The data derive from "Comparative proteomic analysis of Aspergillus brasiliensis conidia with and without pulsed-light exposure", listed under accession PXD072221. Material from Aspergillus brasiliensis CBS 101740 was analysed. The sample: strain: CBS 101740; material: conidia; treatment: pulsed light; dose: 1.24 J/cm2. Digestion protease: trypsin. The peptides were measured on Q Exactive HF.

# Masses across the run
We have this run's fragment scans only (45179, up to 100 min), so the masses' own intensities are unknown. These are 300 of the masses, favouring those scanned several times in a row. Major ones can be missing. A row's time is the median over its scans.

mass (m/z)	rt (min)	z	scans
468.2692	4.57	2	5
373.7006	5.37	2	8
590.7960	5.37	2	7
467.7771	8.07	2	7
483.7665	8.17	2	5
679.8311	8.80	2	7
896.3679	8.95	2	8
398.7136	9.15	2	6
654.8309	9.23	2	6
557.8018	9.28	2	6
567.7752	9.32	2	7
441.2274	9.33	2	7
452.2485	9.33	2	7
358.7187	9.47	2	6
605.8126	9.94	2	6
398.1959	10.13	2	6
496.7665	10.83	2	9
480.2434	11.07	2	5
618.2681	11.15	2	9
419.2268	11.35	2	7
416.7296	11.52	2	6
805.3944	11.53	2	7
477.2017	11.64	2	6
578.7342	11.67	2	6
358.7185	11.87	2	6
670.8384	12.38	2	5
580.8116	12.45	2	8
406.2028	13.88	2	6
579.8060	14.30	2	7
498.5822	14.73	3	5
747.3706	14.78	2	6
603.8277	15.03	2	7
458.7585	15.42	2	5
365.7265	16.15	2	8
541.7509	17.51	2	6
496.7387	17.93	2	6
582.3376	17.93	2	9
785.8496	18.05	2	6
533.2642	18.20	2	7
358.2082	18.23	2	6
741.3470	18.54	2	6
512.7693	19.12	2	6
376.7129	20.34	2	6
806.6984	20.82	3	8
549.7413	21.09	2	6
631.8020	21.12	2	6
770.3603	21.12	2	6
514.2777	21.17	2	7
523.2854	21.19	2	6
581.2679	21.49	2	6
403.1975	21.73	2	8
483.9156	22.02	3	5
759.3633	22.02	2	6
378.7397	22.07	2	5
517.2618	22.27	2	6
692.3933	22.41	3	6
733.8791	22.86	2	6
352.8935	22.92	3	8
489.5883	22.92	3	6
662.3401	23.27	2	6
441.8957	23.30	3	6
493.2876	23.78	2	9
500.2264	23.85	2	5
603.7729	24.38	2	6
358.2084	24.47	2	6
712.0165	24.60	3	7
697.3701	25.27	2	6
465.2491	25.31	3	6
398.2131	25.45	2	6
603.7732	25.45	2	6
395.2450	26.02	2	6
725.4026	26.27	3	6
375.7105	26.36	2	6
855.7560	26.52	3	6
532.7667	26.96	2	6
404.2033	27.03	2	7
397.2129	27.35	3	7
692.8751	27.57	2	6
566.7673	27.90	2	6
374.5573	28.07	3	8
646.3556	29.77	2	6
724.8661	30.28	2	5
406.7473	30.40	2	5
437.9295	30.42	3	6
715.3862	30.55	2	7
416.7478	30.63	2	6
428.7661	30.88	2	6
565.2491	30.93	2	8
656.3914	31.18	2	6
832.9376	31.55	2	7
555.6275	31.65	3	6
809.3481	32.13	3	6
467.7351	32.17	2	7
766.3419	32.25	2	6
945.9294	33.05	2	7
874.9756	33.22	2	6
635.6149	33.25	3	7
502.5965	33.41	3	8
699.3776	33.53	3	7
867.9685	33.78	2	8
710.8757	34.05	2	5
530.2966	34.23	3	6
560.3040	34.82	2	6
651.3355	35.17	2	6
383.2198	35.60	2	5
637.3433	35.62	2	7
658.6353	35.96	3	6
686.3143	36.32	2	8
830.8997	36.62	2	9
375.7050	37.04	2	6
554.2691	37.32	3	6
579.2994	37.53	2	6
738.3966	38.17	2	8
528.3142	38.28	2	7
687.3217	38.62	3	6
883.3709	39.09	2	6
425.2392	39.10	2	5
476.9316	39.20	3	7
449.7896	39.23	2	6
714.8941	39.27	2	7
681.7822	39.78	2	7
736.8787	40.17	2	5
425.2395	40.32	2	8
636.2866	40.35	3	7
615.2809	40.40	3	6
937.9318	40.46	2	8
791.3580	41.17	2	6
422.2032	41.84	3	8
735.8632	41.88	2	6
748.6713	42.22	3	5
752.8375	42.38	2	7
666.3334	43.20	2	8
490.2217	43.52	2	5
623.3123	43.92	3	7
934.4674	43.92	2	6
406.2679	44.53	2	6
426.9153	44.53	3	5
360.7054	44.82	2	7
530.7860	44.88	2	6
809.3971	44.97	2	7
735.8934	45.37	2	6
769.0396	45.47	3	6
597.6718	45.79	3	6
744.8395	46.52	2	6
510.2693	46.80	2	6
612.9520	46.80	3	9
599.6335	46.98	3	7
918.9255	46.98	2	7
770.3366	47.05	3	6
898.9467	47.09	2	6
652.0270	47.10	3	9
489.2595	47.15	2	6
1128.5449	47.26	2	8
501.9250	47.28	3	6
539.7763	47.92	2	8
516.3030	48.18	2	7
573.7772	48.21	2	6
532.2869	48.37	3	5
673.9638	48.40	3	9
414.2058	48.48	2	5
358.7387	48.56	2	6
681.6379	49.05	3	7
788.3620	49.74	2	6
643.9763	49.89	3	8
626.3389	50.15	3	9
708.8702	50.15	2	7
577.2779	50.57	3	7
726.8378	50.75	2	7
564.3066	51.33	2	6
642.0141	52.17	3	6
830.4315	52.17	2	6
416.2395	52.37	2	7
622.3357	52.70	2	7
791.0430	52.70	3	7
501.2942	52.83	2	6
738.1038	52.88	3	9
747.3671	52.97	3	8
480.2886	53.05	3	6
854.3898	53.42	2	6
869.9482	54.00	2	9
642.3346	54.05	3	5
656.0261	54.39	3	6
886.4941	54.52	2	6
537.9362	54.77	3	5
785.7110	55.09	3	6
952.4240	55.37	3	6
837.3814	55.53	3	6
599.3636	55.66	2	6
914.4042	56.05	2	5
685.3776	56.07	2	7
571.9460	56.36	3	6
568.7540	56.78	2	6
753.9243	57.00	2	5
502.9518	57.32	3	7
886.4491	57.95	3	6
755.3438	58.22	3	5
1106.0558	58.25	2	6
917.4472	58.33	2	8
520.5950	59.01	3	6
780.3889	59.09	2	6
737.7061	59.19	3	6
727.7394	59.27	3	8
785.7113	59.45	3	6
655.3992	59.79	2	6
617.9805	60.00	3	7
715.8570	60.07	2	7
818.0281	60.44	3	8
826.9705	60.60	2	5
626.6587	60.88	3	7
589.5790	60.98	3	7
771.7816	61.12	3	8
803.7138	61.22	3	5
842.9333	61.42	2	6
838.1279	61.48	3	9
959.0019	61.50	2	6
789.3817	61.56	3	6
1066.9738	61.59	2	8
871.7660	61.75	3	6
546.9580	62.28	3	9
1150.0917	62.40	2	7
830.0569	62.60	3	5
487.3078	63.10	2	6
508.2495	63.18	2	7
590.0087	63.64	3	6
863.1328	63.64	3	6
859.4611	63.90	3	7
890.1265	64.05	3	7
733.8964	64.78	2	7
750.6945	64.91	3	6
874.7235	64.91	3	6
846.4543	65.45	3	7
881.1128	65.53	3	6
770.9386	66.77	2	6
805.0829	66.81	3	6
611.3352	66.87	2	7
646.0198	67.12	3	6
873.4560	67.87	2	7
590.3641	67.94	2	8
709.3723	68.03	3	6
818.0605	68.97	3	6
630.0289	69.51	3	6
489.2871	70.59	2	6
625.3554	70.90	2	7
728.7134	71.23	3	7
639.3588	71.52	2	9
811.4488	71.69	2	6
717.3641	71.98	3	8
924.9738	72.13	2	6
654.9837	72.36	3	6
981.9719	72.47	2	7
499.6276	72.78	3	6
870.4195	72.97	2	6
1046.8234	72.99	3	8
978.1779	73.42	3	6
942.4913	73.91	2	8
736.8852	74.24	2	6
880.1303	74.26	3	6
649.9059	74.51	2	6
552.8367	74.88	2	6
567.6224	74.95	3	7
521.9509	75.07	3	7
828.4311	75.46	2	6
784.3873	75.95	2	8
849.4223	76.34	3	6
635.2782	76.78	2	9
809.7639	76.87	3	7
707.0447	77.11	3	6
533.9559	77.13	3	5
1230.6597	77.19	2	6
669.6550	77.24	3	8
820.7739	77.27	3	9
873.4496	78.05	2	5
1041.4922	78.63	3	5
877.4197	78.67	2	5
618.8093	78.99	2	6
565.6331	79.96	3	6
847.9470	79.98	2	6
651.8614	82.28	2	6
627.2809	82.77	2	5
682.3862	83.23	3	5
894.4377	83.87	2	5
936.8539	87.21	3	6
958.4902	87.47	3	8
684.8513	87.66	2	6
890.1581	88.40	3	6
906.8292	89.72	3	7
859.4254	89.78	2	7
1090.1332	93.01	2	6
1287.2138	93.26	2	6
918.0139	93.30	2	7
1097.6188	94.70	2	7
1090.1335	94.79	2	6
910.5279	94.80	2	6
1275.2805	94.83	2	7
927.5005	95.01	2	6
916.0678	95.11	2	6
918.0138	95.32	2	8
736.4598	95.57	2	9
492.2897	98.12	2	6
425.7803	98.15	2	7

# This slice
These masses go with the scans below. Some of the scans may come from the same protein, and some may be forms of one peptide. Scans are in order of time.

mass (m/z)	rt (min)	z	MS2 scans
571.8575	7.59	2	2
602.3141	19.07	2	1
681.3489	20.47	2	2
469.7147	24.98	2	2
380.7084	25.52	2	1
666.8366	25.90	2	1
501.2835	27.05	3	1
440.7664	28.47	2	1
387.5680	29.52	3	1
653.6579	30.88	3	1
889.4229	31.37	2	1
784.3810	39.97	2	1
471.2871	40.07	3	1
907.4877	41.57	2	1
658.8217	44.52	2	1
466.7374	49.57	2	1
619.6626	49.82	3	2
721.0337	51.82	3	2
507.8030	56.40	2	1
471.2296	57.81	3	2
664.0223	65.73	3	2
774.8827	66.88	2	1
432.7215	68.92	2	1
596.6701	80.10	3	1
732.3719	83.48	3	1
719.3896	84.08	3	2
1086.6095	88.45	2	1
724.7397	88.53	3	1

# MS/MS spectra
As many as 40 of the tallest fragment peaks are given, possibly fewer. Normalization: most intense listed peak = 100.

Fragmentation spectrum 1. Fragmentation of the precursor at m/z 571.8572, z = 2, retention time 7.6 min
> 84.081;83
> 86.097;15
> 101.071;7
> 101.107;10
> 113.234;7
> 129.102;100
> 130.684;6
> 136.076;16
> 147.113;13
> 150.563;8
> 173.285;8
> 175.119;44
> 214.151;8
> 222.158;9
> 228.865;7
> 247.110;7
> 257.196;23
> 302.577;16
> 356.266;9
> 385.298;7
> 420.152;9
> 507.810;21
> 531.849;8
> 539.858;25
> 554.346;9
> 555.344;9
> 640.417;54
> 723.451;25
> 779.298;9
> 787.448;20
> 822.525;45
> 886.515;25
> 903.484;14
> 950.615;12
Best hit: KKVM(+15.99)PAVVVR - 0.99
Fragment matches:
84.081	immonium K-NH3
101.107	a1
175.119	y1
257.196	b2
356.266	b3
507.810	y9(2+)
539.858	precursor-CH4SO(2+)
640.417	y6
723.451	y7-CH4SO
787.448	y7
886.515	y8
950.615	y9-CH4SO

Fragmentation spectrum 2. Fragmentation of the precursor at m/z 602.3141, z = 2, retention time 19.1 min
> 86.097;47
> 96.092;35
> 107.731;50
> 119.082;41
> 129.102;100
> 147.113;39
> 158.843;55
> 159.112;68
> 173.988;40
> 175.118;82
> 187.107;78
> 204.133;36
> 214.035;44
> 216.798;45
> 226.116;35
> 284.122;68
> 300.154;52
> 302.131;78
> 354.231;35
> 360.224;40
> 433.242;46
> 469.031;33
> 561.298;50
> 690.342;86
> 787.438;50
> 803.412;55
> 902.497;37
Best hit: VSDVIEQSGAAK - 0.99
Fragment matches:
86.097	immonium L/I
129.102	y1-H2O
147.113	y1
159.112	a2
187.107	b2
284.122	b3-H2O
302.131	b3
433.242	y5
561.298	y6
690.342	y7
803.412	y8
902.497	y9

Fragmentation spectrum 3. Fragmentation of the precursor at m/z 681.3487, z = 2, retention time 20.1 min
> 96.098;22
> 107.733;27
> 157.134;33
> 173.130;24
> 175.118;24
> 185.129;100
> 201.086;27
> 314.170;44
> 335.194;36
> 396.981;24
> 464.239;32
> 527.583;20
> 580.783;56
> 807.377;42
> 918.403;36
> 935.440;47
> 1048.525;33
Best hit: LAELQSNAAETSK - 0.99
Fragment matches:
157.134	a2
185.129	b2
201.086	internal AE
314.170	b3
335.194	y3
464.239	y4
580.783	y11-NH3(2+)
807.377	y8
918.403	y9-NH3
935.440	y9
1048.525	y10

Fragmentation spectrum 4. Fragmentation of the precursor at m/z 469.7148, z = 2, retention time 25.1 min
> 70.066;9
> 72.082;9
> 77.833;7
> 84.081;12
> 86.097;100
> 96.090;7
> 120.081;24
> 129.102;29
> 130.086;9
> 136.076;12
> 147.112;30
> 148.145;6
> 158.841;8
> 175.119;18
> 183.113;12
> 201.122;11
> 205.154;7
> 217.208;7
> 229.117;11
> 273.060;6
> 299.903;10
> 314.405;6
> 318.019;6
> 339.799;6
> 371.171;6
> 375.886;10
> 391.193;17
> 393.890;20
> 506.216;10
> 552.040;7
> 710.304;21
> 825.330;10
Best hit: LDGFDSER - 0.99
Fragment matches:
86.097	immonium L/I
120.081	immonium F
175.119	y1
201.122	a2
229.117	b2
391.193	y3
506.216	y4
710.304	y6
825.330	y7

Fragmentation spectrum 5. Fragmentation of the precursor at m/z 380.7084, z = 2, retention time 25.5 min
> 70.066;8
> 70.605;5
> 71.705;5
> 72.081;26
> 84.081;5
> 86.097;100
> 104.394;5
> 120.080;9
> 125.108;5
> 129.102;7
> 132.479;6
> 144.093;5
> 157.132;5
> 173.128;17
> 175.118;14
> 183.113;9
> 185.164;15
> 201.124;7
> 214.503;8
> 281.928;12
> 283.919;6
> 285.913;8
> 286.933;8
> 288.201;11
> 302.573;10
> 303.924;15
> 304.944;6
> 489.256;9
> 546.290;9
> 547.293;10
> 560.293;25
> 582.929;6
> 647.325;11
Best hit: LSAAGWR - 0.98
Fragment matches:
86.097	immonium L/I
173.128	a2
175.118	y1
183.113	b2-H2O
201.124	b2
489.256	y4
560.293	y5
647.325	y6

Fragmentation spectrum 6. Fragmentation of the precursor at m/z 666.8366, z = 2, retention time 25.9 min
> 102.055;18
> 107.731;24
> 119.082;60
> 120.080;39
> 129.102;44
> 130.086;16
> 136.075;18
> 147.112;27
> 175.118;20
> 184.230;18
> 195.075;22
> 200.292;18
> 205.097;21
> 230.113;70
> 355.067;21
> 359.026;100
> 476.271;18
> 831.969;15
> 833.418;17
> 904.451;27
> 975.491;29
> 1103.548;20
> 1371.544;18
Best hit: TQQAAEDLVETK - 0.99
Fragment matches:
102.055	immonium E
129.102	y1-H2O
130.086	y1-NH3
147.112	y1
230.113	b2
476.271	y4
833.418	y7
904.451	y8
975.491	y9
1103.548	y10

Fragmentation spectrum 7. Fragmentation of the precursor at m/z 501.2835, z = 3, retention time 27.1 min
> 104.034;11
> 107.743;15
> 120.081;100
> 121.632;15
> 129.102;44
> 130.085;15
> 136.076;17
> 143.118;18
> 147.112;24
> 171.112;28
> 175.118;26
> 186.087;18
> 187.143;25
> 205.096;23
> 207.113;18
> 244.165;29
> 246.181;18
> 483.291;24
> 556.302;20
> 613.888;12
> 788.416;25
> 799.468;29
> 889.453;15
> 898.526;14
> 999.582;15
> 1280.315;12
Best hit: LGFGQTVSTKPAAPK - 0.99
Fragment matches:
120.081	immonium F
129.102	y1-H2O
130.085	y1-NH3
143.118	a2
147.112	y1
171.112	b2
186.087	internal GQ
205.096	internal GF
244.165	y2
483.291	y5
799.468	y8
898.526	y9
999.582	y10

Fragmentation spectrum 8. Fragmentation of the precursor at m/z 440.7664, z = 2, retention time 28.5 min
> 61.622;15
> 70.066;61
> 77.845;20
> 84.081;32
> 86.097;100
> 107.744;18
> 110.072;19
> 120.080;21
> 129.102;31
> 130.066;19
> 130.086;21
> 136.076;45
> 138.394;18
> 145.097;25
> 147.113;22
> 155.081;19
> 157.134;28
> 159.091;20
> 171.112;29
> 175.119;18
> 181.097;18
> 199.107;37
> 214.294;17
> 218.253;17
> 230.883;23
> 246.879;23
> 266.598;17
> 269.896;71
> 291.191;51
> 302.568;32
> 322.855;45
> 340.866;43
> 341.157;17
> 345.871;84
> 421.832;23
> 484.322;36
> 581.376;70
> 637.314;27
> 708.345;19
Best hit: TPTPPVLR - 0.65
Fragment matches:
70.066	immonium P
86.097	immonium L/I
171.112	a2
175.119	y1
181.097	b2-H2O
199.107	b2
291.191	y5(2+)
484.322	y4
581.376	y5

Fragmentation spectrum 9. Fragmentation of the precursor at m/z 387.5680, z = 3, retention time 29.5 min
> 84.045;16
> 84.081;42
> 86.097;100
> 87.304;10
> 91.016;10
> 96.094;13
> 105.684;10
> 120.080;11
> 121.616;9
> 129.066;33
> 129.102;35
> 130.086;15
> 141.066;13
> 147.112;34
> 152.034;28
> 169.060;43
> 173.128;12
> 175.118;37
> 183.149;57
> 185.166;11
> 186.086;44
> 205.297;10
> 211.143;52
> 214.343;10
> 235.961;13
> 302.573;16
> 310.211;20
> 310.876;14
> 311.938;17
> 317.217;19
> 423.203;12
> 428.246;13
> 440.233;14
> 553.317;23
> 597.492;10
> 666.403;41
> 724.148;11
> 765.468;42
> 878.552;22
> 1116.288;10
Best hit: GQPLVLIQHR - 0.99
Fragment matches:
84.045	immonium Q-NH3
86.097	immonium L/I
169.060	b2-NH3
175.118	y1
186.086	b2
310.211	internal PLV
423.203	y3-NH3
440.233	y3
553.317	y4
666.403	y5
765.468	y6
878.552	y7

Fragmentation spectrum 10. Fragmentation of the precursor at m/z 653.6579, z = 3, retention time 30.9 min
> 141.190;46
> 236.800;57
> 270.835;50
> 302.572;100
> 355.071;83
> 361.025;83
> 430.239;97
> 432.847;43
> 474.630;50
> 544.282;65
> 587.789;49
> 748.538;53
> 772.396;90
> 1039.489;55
Best hit: IARQEIDDSSADLNPTGR isolated at M+1 - 0.60
Fragment matches:
430.239	y4
544.282	y5
772.396	y7

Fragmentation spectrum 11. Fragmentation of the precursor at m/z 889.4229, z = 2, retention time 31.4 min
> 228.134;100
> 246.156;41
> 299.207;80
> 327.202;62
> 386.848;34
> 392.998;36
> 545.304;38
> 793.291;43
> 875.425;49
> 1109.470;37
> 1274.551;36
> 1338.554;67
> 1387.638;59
Best hit: VAGVIDNSM(+15.99)TNDEAVAR - 0.90
Fragment matches:
228.134	b3
246.156	y2
299.207	a4
327.202	b4
545.304	y5
875.425	y8
1274.551	y12-CH4SO
1338.554	y12
1387.638	y13-CH4SO

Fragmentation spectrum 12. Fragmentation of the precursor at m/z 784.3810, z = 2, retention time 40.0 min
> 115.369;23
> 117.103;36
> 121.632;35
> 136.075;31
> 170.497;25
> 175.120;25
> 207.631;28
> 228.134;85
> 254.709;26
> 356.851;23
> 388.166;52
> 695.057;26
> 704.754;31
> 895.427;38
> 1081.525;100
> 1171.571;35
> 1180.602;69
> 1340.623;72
Best hit: VQC(+57.02)VSVNEGSFVSR - 0.90
Fragment matches:
175.120	y1
228.134	b2
388.166	b3
895.427	y8
1081.525	y10
1180.602	y11
1340.623	y12

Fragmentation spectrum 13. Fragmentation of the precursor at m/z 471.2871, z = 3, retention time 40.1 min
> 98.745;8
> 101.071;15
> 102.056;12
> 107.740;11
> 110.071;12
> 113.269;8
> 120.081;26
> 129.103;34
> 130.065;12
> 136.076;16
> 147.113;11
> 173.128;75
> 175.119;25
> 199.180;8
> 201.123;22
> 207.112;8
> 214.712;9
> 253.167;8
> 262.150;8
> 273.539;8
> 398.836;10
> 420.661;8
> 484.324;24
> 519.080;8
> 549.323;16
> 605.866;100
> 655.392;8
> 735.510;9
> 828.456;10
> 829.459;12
Best hit: TVILRPGLISGER isolated at M+1 - 0.90
Fragment matches:
102.056	immonium E
173.128	a2
175.119	y1
201.123	b2
549.323	y10(2+)
605.866	y11(2+)
828.456	y8
829.459	y8 M+1

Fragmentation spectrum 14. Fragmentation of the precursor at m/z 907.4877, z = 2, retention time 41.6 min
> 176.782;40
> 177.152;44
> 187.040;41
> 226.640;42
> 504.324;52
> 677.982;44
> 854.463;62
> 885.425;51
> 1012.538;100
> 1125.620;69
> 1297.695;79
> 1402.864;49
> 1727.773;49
Best hit: ATTTAATAIASPTPISPSR - 0.60
Fragment matches:
854.463	y8
1012.538	y10
1125.620	y11
1297.695	y13

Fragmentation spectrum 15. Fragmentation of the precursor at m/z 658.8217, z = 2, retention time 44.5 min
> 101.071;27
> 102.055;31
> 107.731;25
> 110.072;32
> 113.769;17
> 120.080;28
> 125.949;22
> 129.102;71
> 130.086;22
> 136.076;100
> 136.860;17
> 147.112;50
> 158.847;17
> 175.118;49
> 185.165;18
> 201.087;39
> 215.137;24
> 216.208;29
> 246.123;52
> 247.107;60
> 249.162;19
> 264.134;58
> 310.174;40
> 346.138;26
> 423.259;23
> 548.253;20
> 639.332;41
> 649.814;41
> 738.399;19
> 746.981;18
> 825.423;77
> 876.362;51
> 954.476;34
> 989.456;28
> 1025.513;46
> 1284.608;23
Best hit: QYAESVTDLYK - 0.99
Fragment matches:
101.071	a1
102.055	immonium E
129.102	y1-H2O
130.086	y1-NH3
136.076	immonium Y
147.112	y1
201.087	internal AE
264.134	a2
310.174	y2
346.138	b3-NH3
423.259	y3
639.332	y5
649.814	precursor-H2O(2+)
738.399	y6
825.423	y7
876.362	b8-H2O
954.476	y8
989.456	b9-H2O
1025.513	y9

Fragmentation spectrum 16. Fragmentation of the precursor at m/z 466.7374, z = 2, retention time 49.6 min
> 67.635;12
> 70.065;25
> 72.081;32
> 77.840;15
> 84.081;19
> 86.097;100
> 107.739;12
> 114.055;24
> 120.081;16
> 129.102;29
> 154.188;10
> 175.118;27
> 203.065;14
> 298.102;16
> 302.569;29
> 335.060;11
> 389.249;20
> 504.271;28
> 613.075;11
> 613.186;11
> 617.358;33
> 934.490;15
Best hit: (+42.01)-ASDLDTIR - 0.99
Fragment matches:
86.097	immonium L/I
114.055	b1
175.118	y1
203.065	internal SD
298.102	b3-H2O
389.249	y3
504.271	y4
617.358	y5

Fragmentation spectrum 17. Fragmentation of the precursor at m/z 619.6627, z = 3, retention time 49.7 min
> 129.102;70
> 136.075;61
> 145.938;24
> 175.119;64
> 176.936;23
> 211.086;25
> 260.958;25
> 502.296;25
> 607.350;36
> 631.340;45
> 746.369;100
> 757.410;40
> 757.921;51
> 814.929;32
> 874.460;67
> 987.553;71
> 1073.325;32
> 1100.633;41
Best hit: AGTNGQDLLLKDEVLDR - 0.99
Fragment matches:
175.119	y1
502.296	y4
607.350	y10(2+)
631.340	y5
746.369	y6
757.410	y13(2+)
874.460	y7
987.553	y8
1100.633	y9

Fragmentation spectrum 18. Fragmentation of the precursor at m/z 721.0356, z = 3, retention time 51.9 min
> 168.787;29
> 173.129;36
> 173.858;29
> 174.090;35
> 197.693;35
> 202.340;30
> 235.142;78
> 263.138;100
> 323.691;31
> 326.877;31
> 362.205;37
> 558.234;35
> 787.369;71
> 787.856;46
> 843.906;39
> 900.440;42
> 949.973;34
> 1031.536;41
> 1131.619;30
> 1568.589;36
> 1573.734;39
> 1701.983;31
Best hit: VYVLISSTGADKNSSFGYPR - 0.90
Fragment matches:
235.142	a2
263.138	b2
362.205	b3
787.369	y15(2+)
843.906	y16(2+)
900.440	y17(2+)
949.973	y18(2+)
1031.536	y19(2+)
1573.734	y15

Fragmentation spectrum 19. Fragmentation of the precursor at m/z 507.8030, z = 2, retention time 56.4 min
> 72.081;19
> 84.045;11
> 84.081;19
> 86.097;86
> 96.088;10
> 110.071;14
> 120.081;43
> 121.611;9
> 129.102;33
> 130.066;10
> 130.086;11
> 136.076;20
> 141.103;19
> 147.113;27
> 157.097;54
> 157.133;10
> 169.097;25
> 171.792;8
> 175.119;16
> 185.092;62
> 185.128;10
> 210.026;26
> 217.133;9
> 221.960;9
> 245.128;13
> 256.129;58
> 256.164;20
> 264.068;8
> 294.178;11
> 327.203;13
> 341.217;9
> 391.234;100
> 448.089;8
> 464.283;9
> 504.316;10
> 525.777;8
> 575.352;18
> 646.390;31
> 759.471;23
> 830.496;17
Best hit: SPALAALPFK - 0.99
Fragment matches:
84.081	immonium K-NH3
86.097	immonium L/I
120.081	immonium F
129.102	y1-H2O
130.086	y1-NH3
141.103	internal PA-CO
147.113	y1
157.097	a2
157.133	internal AL-CO
169.097	internal PA
185.092	b2
185.128	internal AL
217.133	internal PF-CO
245.128	internal PF
256.129	b3
256.164	internal ALA
294.178	y2
327.203	internal ALAA
391.234	y3
464.283	y9(2+)
504.316	y4
575.352	y5
646.390	y6
759.471	y7

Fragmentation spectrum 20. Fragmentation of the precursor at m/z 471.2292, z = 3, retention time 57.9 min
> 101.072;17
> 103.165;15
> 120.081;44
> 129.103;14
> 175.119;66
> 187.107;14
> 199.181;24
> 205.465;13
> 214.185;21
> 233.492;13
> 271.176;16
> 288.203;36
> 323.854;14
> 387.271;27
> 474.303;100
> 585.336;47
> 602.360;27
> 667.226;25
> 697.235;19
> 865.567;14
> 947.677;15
Best hit: no confident match

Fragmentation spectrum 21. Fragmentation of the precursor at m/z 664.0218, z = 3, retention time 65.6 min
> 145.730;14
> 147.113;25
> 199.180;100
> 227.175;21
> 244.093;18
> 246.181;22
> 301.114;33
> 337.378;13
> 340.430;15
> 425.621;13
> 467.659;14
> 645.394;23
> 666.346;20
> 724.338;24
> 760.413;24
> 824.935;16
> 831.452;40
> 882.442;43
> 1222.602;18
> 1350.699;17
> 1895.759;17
Best hit: LLDQGIKDFEADTAQVVK - 0.99
Fragment matches:
147.113	y1
199.180	a2
227.175	b2
244.093	internal DQ
246.181	y2
301.114	internal DQG
645.394	y6
760.413	y7
824.935	y15(2+)
831.452	y8
882.442	y16(2+)
1222.602	y11
1350.699	y12

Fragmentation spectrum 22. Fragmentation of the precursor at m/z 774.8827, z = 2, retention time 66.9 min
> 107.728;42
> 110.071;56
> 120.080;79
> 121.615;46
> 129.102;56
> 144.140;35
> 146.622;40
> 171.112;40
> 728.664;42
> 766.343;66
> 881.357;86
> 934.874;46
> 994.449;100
Best hit: IGAAEIIDFDEAER - 0.90
Fragment matches:
120.080	immonium F
171.112	b2
766.343	y6
881.357	y7
994.449	y8

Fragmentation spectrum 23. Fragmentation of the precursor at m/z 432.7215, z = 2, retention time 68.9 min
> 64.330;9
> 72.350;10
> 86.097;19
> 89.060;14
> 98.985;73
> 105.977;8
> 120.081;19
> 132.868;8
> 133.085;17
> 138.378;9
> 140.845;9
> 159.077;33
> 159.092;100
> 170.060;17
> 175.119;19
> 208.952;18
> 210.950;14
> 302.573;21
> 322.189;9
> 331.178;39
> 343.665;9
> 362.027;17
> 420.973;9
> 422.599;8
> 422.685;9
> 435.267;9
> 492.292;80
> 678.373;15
Best hit: DAWGIFR - 0.99
Fragment matches:
86.097	immonium L/I
120.081	immonium F
159.077	a2
159.092	immonium W
175.119	y1
322.189	y2
331.178	y5-NH3(2+)
435.267	y3
492.292	y4
678.373	y5

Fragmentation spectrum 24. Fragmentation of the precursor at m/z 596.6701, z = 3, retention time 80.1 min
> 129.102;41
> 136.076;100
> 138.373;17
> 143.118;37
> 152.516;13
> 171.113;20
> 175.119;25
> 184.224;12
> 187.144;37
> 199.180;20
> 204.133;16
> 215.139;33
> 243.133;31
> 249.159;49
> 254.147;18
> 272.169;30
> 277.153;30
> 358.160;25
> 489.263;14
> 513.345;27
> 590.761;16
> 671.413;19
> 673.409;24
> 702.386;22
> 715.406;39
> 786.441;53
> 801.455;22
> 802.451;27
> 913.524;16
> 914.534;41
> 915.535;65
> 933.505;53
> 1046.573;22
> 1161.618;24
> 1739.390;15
Best hit: VATILEDLFASDIKPR - 0.99
Fragment matches:
143.118	a2
171.113	b2
175.119	y1
254.147	b3-H2O
272.169	y2
358.160	internal LED
513.345	y4
702.386	y12(2+)
715.406	y6
786.441	y7
933.505	y8
1046.573	y9
1161.618	y10

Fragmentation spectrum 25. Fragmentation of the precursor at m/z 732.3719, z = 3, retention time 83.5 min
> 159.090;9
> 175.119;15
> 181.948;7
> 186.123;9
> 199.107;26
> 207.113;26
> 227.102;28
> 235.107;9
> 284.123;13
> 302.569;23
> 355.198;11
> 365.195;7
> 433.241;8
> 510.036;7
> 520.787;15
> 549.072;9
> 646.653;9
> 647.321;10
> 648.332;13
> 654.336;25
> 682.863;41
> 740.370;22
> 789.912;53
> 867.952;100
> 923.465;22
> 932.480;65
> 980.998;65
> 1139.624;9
Best hit: YAPEGVVDEVLSLYEEARR - 0.90
Fragment matches:
175.119	y1
199.107	internal PE-CO
207.113	a2
227.102	internal PE
235.107	b2
284.123	internal PEG
654.336	y17(3+)
682.863	y11(2+)
740.370	y12(2+)
789.912	y13(2+)
867.952	y15(2+)
923.465	y16-H2O(2+)
932.480	y16(2+)
980.998	y17(2+)

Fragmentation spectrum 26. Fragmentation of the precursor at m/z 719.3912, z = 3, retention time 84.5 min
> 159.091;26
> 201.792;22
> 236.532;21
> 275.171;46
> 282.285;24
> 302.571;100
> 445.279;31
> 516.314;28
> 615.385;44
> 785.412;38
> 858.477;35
Best hit: EKEIDVAIGLTEGWVAGLAGK - 0.90
Fragment matches:
159.091	immonium W
275.171	y3
445.279	y5
516.314	y6
615.385	y7
785.412	b7
858.477	y9

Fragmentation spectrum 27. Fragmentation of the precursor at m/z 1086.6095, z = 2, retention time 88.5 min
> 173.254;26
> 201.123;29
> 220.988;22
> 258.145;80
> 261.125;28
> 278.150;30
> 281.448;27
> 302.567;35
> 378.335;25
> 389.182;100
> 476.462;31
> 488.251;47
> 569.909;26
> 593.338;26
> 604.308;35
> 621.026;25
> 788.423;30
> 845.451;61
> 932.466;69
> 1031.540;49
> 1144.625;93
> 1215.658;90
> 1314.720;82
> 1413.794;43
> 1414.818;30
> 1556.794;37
Best hit: SLGLPYQVVAIVSGALNNAASK - 0.99
Fragment matches:
201.123	b2
258.145	b3
389.182	internal PYQ
488.251	internal PYQV
604.308	y6
788.423	y8
845.451	y9
932.466	y10
1031.540	y11
1144.625	y12
1215.658	y13
1314.720	y14
1413.794	y15

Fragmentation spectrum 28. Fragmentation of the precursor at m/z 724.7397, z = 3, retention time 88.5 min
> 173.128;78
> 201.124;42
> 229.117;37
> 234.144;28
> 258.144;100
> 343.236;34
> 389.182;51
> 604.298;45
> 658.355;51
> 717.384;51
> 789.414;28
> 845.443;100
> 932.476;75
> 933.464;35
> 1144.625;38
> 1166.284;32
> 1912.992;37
The same neutral mass as scan 27, at another charge and at about the same time. The peaks in common include that scan's b2, b3, y6, y9, y10 and y12.
Best hit: SLGLPYQVVAIVSGALNNAASK - 0.90
Fragment matches:
173.128	a2
201.124	b2
234.144	y2
258.144	b3
389.182	internal PYQ
604.298	y6
658.355	internal PYQVVA
717.384	y7
845.443	y9
932.476	y10
1144.625	y12

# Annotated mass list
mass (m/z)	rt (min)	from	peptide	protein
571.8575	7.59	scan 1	KKVM(+15.99)PAVVVR	60S ribosomal protein L23 (A0A1L9UMC1)
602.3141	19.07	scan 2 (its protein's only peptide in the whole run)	VSDVIEQSGAAK	Peptide hydrolase (A0A1L9UYU7) (rests on one peptide)
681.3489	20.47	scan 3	LAELQSNAAETSK	Nucleoprotein TPR/MLP1 domain-containing protein (A0A1L9UNR3)
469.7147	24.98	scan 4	LDGFDSER	serine--tRNA ligase (A0A1L9UAU1)
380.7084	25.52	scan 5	LSAAGWR	Prephenate dehydrogenase [NADP(+)] (A0A1L9UWX2)
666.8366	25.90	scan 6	TQQAAEDLVETK	Nucleoprotein TPR/MLP1 domain-containing protein (A0A1L9UNR3)
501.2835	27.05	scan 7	LGFGQTVSTKPAAPK	Arf-GAP domain-containing protein (A0A1L9UJH8)
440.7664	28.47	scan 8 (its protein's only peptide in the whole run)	TPTPPVLR (uncertain)	BRCT domain-containing protein (A0A1L9UEA1), if the peptide is right (rests on one peptide)
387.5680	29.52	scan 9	GQPLVLIQHR	Prephenate dehydrogenase [NADP(+)] (A0A1L9UWX2)
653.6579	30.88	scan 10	IARQEIDDSSADLNPTGR isolated at M+1 (uncertain)	Nucleoprotein TPR/MLP1 domain-containing protein (A0A1L9UNR3), if the peptide is right
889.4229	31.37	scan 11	VAGVIDNSM(+15.99)TNDEAVAR	Ca3427-like PBP 2 domain-containing protein (A0A1L9UCF9)
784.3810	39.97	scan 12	VQC(+57.02)VSVNEGSFVSR	Metal-dependent protein hydrolase (A0A1L9URD7)
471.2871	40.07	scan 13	TVILRPGLISGER isolated at M+1	NAD(P)-binding domain-containing protein (A0A1L9V255)
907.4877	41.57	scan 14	ATTTAATAIASPTPISPSR (uncertain)	Arf-GAP domain-containing protein (A0A1L9UJH8), if the peptide is right
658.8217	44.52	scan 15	QYAESVTDLYK	Prephenate dehydrogenase [NADP(+)] (A0A1L9UWX2)
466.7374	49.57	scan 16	(+42.01)-ASDLDTIR	Ca3427-like PBP 2 domain-containing protein (A0A1L9UCF9)
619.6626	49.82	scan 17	AGTNGQDLLLKDEVLDR	Prephenate dehydrogenase [NADP(+)] (A0A1L9UWX2)
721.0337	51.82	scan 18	VYVLISSTGADKNSSFGYPR	NAD(P)-binding domain-containing protein (A0A1L9V255)
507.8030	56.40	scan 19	SPALAALPFK	Ca3427-like PBP 2 domain-containing protein (A0A1L9UCF9)
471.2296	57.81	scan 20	unknown	-
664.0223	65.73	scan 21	LLDQGIKDFEADTAQVVK	Ca3427-like PBP 2 domain-containing protein (A0A1L9UCF9)
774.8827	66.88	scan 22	IGAAEIIDFDEAER	Arf-GAP domain-containing protein (A0A1L9UJH8)
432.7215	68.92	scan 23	DAWGIFR	serine--tRNA ligase (A0A1L9UAU1)
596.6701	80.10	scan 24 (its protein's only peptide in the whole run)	VATILEDLFASDIKPR	Nucleoporin Nup120/160-domain-containing protein (A0A1L9UQN2) (rests on one peptide)
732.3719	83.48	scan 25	YAPEGVVDEVLSLYEEARR	serine--tRNA ligase (A0A1L9UAU1)
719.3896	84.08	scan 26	EKEIDVAIGLTEGWVAGLAGK	Ca3427-like PBP 2 domain-containing protein (A0A1L9UCF9)
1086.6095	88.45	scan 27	SLGLPYQVVAIVSGALNNAASK	serine--tRNA ligase (A0A1L9UAU1)
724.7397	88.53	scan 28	SLGLPYQVVAIVSGALNNAASK	serine--tRNA ligase (A0A1L9UAU1)

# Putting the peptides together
- Scans 3 and 6: 2 peptides of Nucleoprotein TPR/MLP1 domain-containing protein (ASPBRDRAFT_498567, A0A1L9UNR3). These scans cover residues 300-312 and 773-784 of its 910 residues. Scan 10 may belong here too.
- Scans 4, 23, 25, 27 and 28: 4 peptides of serine--tRNA ligase (ASPBRDRAFT_184768, A0A1L9UAU1). These scans cover residues 26-44, 153-160, 281-287 and 322-343 of its 474 residues.
- Scans 5, 9, 15 and 17: 4 peptides of Prephenate dehydrogenase [NADP(+)] (ASPBRDRAFT_51846, A0A1L9UWX2). These scans cover residues 26-32, 136-145, 247-257 and 281-297 of its 435 residues.
- Scans 7 and 22: 2 peptides of Arf-GAP domain-containing protein (ASPBRDRAFT_55096, A0A1L9UJH8). These scans cover residues 253-266 and 333-347 of its 476 residues. Scan 14 may belong here too.
- Scans 11, 16, 19, 21 and 26: 5 peptides of Ca3427-like PBP 2 domain-containing protein (ASPBRDRAFT_57050, A0A1L9UCF9). These scans cover residues 2-9, 27-36, 55-75, 242-259 and 305-321 of its 327 residues.
- Scans 13 and 18: 2 peptides of NAD(P)-binding domain-containing protein (ASPBRDRAFT_254178, A0A1L9V255). These scans cover residues 113-132 and 149-161 of its 234 residues.